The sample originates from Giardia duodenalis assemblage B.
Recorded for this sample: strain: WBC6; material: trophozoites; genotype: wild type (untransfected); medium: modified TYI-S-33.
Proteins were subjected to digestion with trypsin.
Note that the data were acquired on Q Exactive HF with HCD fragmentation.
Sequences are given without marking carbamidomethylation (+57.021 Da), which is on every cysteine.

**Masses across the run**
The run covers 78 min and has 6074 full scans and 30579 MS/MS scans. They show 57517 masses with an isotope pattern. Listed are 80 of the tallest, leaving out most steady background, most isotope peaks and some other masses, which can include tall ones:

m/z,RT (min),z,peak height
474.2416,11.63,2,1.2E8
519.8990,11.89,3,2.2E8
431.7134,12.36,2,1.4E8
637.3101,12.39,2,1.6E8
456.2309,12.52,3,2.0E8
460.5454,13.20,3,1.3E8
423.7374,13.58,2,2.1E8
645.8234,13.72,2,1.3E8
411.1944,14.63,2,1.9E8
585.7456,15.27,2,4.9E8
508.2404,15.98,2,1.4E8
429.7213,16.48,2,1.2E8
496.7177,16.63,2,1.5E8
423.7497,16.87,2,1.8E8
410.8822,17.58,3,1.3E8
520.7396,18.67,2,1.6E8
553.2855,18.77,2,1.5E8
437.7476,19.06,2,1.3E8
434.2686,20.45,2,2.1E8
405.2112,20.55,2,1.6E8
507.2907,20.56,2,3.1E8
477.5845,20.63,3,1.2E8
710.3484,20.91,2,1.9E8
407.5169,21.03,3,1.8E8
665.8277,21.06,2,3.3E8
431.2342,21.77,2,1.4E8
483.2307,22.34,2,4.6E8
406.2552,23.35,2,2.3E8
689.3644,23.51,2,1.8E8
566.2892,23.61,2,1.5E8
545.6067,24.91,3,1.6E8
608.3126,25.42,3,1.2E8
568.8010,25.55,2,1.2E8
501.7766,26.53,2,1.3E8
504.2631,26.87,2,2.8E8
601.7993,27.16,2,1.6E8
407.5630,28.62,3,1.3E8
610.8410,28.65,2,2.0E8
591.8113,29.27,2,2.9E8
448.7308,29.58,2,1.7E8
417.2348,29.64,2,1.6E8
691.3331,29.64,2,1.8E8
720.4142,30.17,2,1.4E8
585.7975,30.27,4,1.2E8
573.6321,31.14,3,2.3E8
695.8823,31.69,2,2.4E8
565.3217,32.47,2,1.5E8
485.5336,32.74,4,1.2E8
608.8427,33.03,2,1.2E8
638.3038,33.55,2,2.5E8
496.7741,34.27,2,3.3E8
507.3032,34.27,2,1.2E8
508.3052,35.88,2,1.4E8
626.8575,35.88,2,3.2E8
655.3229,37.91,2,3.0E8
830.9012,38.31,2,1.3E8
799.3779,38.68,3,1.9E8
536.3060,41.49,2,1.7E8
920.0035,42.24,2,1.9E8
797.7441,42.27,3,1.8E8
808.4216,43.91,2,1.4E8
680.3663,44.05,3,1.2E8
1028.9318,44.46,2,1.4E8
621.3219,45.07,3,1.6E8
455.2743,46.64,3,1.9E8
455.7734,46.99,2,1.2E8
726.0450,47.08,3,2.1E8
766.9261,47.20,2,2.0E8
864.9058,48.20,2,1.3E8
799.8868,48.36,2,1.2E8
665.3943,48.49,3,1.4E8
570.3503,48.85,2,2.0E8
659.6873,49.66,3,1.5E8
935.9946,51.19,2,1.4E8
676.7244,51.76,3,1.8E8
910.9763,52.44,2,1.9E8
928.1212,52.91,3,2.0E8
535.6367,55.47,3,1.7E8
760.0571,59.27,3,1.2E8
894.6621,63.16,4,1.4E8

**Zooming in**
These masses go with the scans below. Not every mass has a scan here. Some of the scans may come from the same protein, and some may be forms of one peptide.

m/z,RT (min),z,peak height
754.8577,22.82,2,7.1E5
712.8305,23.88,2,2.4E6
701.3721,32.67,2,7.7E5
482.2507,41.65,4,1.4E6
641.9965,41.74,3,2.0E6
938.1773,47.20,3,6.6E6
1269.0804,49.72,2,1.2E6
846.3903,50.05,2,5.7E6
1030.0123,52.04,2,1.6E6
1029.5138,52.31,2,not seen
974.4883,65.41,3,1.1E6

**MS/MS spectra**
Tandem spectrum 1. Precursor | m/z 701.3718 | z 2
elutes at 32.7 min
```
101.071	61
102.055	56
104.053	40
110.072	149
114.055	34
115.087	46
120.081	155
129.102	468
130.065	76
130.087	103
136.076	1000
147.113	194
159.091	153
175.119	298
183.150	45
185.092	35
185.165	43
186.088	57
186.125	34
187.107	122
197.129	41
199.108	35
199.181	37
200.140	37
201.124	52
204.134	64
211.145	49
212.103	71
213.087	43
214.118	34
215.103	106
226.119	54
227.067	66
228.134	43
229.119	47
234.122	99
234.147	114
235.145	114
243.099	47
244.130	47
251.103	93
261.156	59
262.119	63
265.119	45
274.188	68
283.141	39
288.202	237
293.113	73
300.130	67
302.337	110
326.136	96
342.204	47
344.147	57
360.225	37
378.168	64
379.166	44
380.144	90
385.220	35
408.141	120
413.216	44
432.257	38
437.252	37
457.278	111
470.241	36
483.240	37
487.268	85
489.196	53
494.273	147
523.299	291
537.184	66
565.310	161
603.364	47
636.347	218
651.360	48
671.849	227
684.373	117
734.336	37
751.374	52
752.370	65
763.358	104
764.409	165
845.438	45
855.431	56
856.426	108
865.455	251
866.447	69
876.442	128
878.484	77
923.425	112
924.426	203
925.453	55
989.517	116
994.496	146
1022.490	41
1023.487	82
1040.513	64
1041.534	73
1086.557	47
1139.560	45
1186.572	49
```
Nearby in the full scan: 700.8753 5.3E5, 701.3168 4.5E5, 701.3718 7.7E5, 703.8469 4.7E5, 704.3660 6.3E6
Labelled peaks: y1 at 175.119, y2 at 274.188, y4 at 432.257, y7 at 763.358, y8 at 876.442, y9 at 989.517, b2 at 186.088, b3 at 300.130, b4 at 413.216, b10 at 1041.534, a4 at 385.220, E immonium at 102.055
Top candidate: ANNLLISEDASVR
Reliability: 90%
Competing matches: none in contention

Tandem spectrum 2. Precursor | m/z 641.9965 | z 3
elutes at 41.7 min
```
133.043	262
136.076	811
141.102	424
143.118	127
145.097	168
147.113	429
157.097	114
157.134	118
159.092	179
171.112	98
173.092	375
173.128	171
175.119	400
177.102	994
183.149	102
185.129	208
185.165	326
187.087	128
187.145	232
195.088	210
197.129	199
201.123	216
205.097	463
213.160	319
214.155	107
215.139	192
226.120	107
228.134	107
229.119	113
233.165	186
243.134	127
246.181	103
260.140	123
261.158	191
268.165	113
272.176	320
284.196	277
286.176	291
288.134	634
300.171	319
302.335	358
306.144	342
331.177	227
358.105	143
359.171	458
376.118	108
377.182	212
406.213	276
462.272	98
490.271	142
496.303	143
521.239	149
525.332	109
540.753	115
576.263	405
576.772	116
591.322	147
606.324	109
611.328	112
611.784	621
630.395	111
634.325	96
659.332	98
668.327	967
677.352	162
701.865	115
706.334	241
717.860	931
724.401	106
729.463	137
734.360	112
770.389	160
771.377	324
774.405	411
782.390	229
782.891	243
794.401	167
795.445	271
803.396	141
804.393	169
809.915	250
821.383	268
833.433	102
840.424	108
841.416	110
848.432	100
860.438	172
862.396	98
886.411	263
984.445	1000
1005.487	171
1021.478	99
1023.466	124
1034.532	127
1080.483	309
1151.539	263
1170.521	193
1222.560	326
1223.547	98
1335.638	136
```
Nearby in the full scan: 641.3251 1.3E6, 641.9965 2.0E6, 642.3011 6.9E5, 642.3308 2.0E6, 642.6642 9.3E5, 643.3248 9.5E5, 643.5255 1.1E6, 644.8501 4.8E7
Labelled peaks: y1 at 147.113, y2 at 246.181, y3 at 406.213, y4 at 521.239, y5 at 634.325, y6 at 771.377, y7 at 886.411, y8 at 1023.466, y9 at 1080.483, y9^2 at 540.753, y10 at 1151.539, y10^2 at 576.263, y11 at 1222.560, y11^2 at 611.784, y12 at 1335.638, y12^2 at 668.327, y13^2 at 717.860, y14^2 at 774.405, y15^2 at 809.915, y16^2 at 860.438, b2 at 205.097, b3 at 306.144, b4 at 377.182, b5 at 490.271, y12-18^2 at 659.332, b2-18 at 187.087, b3-18 at 288.134, b4-18 at 359.171, a2 at 177.102, a5 at 462.272, internal-TA-28 at 145.097, internal-AL-28 at 157.134, internal-TA at 173.092, internal-AL at 185.129, internal-LV-28 at 185.165, internal-GH at 195.088, internal-LD-28 at 201.123, internal-LV at 213.160, internal-LD at 229.119, internal-TAL-18 at 268.165, internal-ALV at 284.196, internal-TAL at 286.176, C(cam) immonium at 133.043
Top candidate: GFTALVLAAGHDHLDCVK
Reliability: 99%
Competing matches: none in contention

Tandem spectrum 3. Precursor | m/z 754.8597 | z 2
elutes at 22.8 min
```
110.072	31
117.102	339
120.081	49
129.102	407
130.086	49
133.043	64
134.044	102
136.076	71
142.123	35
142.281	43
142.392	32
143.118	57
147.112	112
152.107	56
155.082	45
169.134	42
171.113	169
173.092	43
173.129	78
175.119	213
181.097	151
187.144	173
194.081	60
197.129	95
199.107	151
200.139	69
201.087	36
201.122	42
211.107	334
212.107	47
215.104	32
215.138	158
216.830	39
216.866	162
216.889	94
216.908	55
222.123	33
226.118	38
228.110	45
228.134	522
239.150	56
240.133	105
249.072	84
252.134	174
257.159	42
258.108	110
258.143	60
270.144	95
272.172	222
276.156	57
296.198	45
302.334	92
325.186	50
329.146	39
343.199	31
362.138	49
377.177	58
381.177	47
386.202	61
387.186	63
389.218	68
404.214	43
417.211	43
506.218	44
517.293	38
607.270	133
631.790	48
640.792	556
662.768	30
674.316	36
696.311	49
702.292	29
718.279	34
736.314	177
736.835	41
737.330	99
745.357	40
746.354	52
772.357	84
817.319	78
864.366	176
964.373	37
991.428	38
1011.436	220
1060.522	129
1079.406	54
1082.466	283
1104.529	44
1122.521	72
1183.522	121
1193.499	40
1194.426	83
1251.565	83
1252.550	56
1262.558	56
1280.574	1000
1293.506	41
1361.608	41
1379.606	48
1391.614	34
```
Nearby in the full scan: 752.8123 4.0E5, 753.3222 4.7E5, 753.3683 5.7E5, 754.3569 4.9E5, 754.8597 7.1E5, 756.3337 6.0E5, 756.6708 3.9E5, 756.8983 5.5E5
Labelled peaks: y1 at 175.119, y3 at 377.177, y4 at 506.218, y5 at 607.270, y6 at 736.314, y7 at 864.366, y8 at 1011.436, y9 at 1082.466, y10 at 1183.522, y11 at 1280.574, y11^2 at 640.792, b2 at 228.134, b3 at 325.186, y11-18 at 1262.558, y11-18^2 at 631.790, y12-17 at 1391.614, y12-17^2 at 696.311, b2-17 at 211.107, a2 at 200.139, internal-TA-18 at 155.082, internal-PT-28 at 171.113, internal-TA at 173.092, internal-PT-18 at 181.097, internal-PT at 199.107, internal-QP at 226.118, internal-PTA-18 at 252.134, internal-QE at 258.108, internal-PTA at 270.144, internal-PTAF at 417.211, internal-PTAFQE at 674.316, F immonium at 120.081
Top candidate: VQPTAFQETESDR as its M+1 isotope
Reliability: 99%
Competing matches: none in contention

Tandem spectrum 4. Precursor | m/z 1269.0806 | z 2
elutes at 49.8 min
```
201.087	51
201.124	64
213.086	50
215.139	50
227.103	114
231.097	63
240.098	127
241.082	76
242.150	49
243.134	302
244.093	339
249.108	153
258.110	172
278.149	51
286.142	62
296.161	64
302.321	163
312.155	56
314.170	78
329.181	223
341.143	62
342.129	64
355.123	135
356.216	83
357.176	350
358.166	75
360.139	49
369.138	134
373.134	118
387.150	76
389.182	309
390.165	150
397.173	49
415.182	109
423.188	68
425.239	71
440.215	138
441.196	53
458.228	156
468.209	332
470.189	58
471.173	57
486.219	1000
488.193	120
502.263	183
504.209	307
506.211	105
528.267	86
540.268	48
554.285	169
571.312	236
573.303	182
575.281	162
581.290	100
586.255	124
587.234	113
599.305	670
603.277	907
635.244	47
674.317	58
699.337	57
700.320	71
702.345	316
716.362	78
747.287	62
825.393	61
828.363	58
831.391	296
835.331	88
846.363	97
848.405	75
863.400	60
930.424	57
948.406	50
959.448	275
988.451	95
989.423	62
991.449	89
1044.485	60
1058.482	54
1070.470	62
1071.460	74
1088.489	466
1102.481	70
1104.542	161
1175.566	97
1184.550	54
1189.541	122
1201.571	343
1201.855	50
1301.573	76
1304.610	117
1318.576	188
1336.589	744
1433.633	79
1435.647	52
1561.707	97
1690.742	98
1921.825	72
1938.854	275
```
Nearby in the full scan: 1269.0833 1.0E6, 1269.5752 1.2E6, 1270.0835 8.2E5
Labelled peaks: y2 at 249.108, y4 at 506.211, y5 at 635.244, y7 at 835.331, y8 at 948.406, y11 at 1336.589, y12 at 1435.647, y16 at 1938.854, b3 at 244.093, b4 at 357.176, b5 at 486.219, b6 at 599.305, b8 at 825.393, b9 at 988.451, b11 at 1201.571, y2-18 at 231.097, y3-18 at 360.139, y4-18 at 488.193, y11-18 at 1318.576, y16-17 at 1921.825, b5-18 at 468.209, b6-18 at 581.290, b11-17 at 1184.550, a4 at 329.181, internal-LAE-18 at 296.161, internal-LAE at 314.170, internal-IEI at 356.216, internal-EEQ-18 at 369.138, internal-EEQ at 387.150, internal-PYQ at 389.182, internal-PEY at 390.165, internal-GDIE at 415.182, internal-PYQL at 502.263, internal-PEYN at 504.209, internal-PYQLA at 573.303, internal-PEYNV at 603.277, internal-PYQLAE at 702.345
Top candidate: AGDIEIPEYNVPYQLAEEQETE
Reliability: 99%
Competing matches: none in contention

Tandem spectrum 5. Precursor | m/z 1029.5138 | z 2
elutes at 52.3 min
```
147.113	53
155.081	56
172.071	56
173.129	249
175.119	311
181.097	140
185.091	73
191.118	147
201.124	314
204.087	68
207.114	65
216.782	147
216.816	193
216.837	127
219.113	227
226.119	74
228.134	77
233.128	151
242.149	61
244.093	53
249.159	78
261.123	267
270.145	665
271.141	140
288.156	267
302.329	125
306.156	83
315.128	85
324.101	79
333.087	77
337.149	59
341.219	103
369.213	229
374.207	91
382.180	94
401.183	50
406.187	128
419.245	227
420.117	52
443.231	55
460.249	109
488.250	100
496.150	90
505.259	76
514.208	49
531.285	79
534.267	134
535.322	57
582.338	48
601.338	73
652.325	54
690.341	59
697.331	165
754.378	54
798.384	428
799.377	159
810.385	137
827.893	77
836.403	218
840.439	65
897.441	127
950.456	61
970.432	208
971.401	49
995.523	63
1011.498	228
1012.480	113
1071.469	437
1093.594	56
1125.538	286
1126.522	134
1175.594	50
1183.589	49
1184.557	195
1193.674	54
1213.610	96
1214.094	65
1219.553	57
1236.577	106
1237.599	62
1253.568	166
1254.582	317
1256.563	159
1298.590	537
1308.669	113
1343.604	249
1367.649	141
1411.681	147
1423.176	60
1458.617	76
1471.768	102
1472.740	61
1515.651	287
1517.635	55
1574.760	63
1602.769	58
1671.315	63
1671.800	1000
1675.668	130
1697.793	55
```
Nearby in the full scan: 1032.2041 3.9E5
Labelled peaks: y1 at 175.119, y3 at 406.187, y4 at 505.259, y5 at 652.325, y7 at 810.385, y8 at 970.432, y9 at 1071.469, y10 at 1184.557, y11 at 1298.590, y12 at 1411.681, y13 at 1574.760, y14 at 1671.800, y14^2 at 836.403, b2 at 201.124, b3 at 288.156, y14-17^2 at 827.893, b3-18 at 270.145, b4-18 at 369.213, a2 at 173.129, internal-INL at 341.219, internal-PYI at 374.207, internal-PYIN at 488.250, internal-PYINL at 601.338
Top candidate: SLSVPYINLTCGTFVCAR
Reliability: 99%
Competing matches: none in contention

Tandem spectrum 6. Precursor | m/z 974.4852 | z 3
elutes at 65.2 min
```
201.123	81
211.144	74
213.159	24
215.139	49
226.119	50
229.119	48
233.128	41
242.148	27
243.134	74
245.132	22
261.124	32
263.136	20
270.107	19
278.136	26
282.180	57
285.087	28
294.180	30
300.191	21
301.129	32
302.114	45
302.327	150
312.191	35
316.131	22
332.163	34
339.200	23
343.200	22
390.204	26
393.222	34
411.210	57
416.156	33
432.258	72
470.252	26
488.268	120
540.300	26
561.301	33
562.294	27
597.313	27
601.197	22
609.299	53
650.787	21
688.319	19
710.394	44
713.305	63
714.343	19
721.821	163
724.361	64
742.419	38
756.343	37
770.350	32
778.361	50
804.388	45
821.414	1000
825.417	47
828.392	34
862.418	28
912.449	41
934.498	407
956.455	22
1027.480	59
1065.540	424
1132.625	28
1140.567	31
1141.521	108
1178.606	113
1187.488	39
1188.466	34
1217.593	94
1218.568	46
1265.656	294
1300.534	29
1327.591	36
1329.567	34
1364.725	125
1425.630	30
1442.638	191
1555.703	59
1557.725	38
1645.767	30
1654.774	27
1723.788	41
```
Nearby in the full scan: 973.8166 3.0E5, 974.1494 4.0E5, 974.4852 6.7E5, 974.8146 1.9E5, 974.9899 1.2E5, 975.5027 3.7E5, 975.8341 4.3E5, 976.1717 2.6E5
Labelled peaks: y4 at 432.258, y5 at 561.301, y6 at 724.361, y7 at 821.414, y7^2 at 411.210, y8 at 934.498, y9 at 1065.540, y10 at 1178.606, y11 at 1265.656, y12 at 1364.725, b4 at 393.222, b5 at 540.300, b6 at 597.313, b7 at 710.394, b8 at 825.417, b9 at 912.449, b10 at 1027.480, b11 at 1141.521, b12 at 1327.591, b13 at 1442.638, b13^2 at 721.821, b14 at 1555.703, b14^2 at 778.361, b15 at 1654.774, y7-17 at 804.388, b13-17 at 1425.630, b13-17^2 at 713.305, b16-18 at 1723.788, b16-18^2 at 862.418, internal-SL at 201.123, internal-LP at 211.144, internal-IV at 213.159, internal-LD at 229.119, internal-PY-28 at 233.128, internal-LM at 245.132, internal-PY at 261.124, internal-IVS-18 at 282.180, internal-IVS at 300.191, internal-NW at 301.129, internal-WD at 302.114, internal-SLM at 332.163, internal-DNW at 416.156
Top candidate: AAIHFGLDSDNWDIVSLMLPYEASVR as its M+2 isotope
Reliability: 99%
Competing matches: none in contention

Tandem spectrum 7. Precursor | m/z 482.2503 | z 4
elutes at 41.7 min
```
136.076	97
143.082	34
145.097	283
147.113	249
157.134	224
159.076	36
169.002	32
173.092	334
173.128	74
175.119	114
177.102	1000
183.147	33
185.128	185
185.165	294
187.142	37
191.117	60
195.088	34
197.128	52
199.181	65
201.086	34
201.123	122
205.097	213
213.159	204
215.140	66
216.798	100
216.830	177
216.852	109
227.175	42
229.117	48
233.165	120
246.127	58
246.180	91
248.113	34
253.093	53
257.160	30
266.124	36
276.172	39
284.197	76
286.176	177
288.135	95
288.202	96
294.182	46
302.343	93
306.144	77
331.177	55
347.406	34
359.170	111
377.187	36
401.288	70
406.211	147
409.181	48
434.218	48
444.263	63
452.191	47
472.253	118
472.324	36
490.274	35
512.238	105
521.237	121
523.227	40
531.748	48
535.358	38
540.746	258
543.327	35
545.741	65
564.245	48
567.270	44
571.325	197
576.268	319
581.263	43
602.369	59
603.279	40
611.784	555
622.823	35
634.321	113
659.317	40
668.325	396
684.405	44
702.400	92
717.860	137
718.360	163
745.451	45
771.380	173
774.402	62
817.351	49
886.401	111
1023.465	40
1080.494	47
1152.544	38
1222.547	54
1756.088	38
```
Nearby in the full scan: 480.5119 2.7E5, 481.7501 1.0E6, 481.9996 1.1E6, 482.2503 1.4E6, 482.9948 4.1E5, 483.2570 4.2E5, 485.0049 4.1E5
Labelled peaks: y1 at 147.113, y2 at 246.180, y3 at 406.211, y4 at 521.237, y5 at 634.321, y6 at 771.380, y7 at 886.401, y8 at 1023.465, y8^2 at 512.238, y9 at 1080.494, y9^2 at 540.746, y10^2 at 576.268, y11^2 at 611.784, y12^2 at 668.325, y13^2 at 717.860, y14^2 at 774.402, b2 at 205.097, b3 at 306.144, y9-18^2 at 531.748, y12-18^2 at 659.317, b3-18 at 288.135, b4-18 at 359.170, b5-18 at 472.253, b6-18 at 571.325, b7-18 at 684.405, a2 at 177.102, internal-AA at 143.082, internal-TA-28 at 145.097, internal-AL-28 at 157.134, internal-TA at 173.092, internal-AL at 185.128, internal-LV-28 at 185.165, internal-GH at 195.088, internal-LD-28 at 201.123, internal-LV at 213.159, internal-LD at 229.117, internal-HD at 253.093, internal-AGH at 266.124, internal-ALV at 284.197, internal-TAL at 286.176, y13^2 isotope at 718.360
Top candidate: GFTALVLAAGHDHLDCVK as its M+2 isotope
Reliability: 99%
Competing matches: none in contention

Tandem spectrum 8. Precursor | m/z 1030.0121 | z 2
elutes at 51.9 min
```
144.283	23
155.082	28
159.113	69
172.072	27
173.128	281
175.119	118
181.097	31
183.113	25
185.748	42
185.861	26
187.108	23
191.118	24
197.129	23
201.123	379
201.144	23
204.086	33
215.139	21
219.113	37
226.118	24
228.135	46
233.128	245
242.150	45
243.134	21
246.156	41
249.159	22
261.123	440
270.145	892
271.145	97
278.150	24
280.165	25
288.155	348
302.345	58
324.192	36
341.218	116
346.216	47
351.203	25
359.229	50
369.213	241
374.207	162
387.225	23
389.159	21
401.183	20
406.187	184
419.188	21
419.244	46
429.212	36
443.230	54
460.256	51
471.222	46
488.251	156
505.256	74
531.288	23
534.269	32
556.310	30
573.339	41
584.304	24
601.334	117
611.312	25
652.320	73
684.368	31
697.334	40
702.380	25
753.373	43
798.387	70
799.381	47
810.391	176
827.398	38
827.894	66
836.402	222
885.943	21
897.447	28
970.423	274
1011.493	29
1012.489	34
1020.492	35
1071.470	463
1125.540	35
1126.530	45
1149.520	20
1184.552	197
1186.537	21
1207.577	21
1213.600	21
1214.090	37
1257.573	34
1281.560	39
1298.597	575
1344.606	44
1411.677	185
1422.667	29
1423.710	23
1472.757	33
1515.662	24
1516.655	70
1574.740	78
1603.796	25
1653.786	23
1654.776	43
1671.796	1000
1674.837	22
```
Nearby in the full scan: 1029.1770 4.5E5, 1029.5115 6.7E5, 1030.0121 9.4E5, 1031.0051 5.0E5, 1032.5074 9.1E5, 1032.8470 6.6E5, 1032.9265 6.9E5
Labelled peaks: y1 at 175.119, y2 at 246.156, y3 at 406.187, y4 at 505.256, y5 at 652.320, y6 at 753.373, y7 at 810.391, y8 at 970.423, y9 at 1071.470, y10 at 1184.552, y11 at 1298.597, y12 at 1411.677, y13 at 1574.740, y14 at 1671.796, y14^2 at 836.402, y15^2 at 885.943, b2 at 201.123, b3 at 288.155, b4 at 387.225, y3-17 at 389.159, y11-17 at 1281.560, y12-18^2 at 697.334, y14-18 at 1653.786, y14-17 at 1654.776, y14-18^2 at 827.398, y14-17^2 at 827.894, b2-18 at 183.113, b3-18 at 270.145, b4-18 at 369.213, a2 at 173.128, a4 at 359.229, internal-SV-28 at 159.113, internal-SV at 187.108, internal-VP at 197.129, internal-LT at 215.139, internal-IN at 228.135, internal-PY-28 at 233.128, internal-PY at 261.123, internal-INL at 341.218, internal-PYI at 374.207, internal-PYIN at 488.251, internal-PYINL at 601.334, internal-PYINLT at 702.380
Top candidate: SLSVPYINLTCGTFVCAR as its M+1 isotope
Reliability: 99%
Competing matches: none in contention

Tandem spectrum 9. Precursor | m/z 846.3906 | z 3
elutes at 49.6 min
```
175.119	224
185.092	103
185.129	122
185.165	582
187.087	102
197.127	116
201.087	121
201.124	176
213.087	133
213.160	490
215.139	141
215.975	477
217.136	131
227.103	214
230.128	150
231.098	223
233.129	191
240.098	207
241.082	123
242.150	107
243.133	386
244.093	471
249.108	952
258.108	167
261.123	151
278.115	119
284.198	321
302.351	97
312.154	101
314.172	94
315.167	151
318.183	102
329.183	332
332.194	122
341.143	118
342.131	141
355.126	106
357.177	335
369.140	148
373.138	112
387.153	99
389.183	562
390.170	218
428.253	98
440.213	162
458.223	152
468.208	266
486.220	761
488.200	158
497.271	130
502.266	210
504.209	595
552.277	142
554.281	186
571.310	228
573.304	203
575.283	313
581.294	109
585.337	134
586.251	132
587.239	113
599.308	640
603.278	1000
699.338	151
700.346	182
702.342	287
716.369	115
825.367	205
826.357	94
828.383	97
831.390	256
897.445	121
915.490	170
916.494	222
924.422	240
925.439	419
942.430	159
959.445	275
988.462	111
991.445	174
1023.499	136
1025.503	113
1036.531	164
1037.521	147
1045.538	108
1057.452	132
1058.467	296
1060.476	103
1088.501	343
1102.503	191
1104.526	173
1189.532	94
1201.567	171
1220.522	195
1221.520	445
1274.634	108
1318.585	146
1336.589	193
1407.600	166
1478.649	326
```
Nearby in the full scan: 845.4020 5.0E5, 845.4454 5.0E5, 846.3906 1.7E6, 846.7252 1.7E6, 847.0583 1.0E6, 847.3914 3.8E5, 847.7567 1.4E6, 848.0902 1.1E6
Same neutral mass as scan 4, in a different charge state and at about the same time. Recurring here: scan 4's b3, b4, b5, b6, b9, b11, y2 and y11.
Labelled peaks: y2 at 249.108, y11 at 1336.589, b3 at 244.093, b4 at 357.177, b5 at 486.220, b6 at 599.308, b9 at 988.462, b10 at 1102.503, b11 at 1201.567, y2-18 at 231.098, y4-18 at 488.200, y9-18 at 1058.467, y10-18 at 1221.520, y11-18 at 1318.585, b5-18 at 468.208, b6-18 at 581.294, a4 at 329.183, a5 at 458.223, a6 at 571.310, internal-LAE at 314.172, internal-EEQ-18 at 369.140, internal-EEQ at 387.153, internal-PYQ at 389.183, internal-PYQL at 502.266, internal-PEYN at 504.209, internal-PYQLA at 573.304, internal-PEYNV at 603.278, internal-PYQLAE at 702.342
Top candidate: AGDIEIPEYNVPYQLAEEQETE
Reliability: 90%
Competing matches: none in contention

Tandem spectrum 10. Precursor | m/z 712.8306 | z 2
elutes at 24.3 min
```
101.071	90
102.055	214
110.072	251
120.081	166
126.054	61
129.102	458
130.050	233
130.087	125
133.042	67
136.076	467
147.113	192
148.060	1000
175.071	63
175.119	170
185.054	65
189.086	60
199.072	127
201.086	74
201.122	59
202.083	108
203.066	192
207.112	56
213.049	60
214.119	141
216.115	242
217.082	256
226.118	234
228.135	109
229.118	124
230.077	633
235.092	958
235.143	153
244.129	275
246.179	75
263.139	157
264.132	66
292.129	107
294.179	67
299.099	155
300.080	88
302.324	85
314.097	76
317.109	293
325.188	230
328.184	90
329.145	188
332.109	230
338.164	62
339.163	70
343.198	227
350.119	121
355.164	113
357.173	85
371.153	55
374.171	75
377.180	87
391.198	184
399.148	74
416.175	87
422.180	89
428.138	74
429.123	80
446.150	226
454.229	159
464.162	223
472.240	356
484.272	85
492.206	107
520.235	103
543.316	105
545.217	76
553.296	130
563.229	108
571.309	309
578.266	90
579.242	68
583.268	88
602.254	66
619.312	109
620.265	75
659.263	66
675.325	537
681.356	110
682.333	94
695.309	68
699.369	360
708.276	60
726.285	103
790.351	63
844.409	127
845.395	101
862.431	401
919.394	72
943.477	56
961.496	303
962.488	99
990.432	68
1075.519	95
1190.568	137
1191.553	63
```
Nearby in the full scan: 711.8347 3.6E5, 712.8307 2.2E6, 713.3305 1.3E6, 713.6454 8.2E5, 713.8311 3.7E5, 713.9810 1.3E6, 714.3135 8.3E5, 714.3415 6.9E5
Labelled peaks: y1 at 148.060, y2 at 235.092, y3 at 350.119, y4 at 464.162, y5 at 563.229, b2 at 244.129, b3 at 343.198, b4 at 472.240, b5 at 571.309, b6 at 699.369, b7 at 862.431, b8 at 961.496, b10 at 1190.568, y1-18 at 130.050, y2-18 at 217.082, y3-18 at 332.109, y4-18 at 446.150, y5-18 at 545.217, b2-18 at 226.118, b3-18 at 325.188, b4-18 at 454.229, b5-18 at 553.296, b6-18 at 681.356, a5 at 543.316, internal-DS-28 at 175.071, internal-DS-18 at 185.054, internal-VE-28 at 201.122, internal-ND-28 at 202.083, internal-DS at 203.066, internal-VN at 214.119, internal-VQ at 228.135, internal-VE at 229.118, internal-ND at 230.077, internal-YV-28 at 235.143, internal-YV at 263.139, internal-QY-28 at 264.132, internal-QY at 292.129, internal-NDS-18 at 299.099, internal-NDS at 317.109, internal-VEV at 328.184, internal-VND at 329.145, internal-EVQ-18 at 339.163, internal-EVQ at 357.173, internal-YVN at 377.180, internal-VQY at 391.198, internal-VNDS at 416.175, internal-YVND at 492.206, Q immonium at 101.071, E immonium at 102.055, Y immonium at 136.076
Top candidate: DKVEVQYVNDSE
Reliability: 99%
Competing matches: none in contention

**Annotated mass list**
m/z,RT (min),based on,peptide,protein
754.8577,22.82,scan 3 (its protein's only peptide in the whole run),VQPTAFQETESDR as its M+1 isotope,Dynein axonemal intermediate chain 4 (A0A132NRC5) (rests on one peptide)
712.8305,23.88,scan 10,DKVEVQYVNDSE,-
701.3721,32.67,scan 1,ANNLLISEDASVR,-
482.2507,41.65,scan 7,GFTALVLAAGHDHLDCVK as its M+2 isotope,-
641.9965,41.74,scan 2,GFTALVLAAGHDHLDCVK,-
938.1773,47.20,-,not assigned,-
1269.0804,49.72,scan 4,AGDIEIPEYNVPYQLAEEQETE,-
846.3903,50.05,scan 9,AGDIEIPEYNVPYQLAEEQETE,-
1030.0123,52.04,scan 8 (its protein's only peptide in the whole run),SLSVPYINLTCGTFVCAR as its M+1 isotope,ARF GAP/ Rho GTPase-activating protein (A0A132NNJ0) (rests on one peptide)
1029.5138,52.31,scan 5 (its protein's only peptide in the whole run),SLSVPYINLTCGTFVCAR,ARF GAP/ Rho GTPase-activating protein (A0A132NNJ0) (rests on one peptide)
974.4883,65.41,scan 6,AAIHFGLDSDNWDIVSLMLPYEASVR as its M+2 isotope,-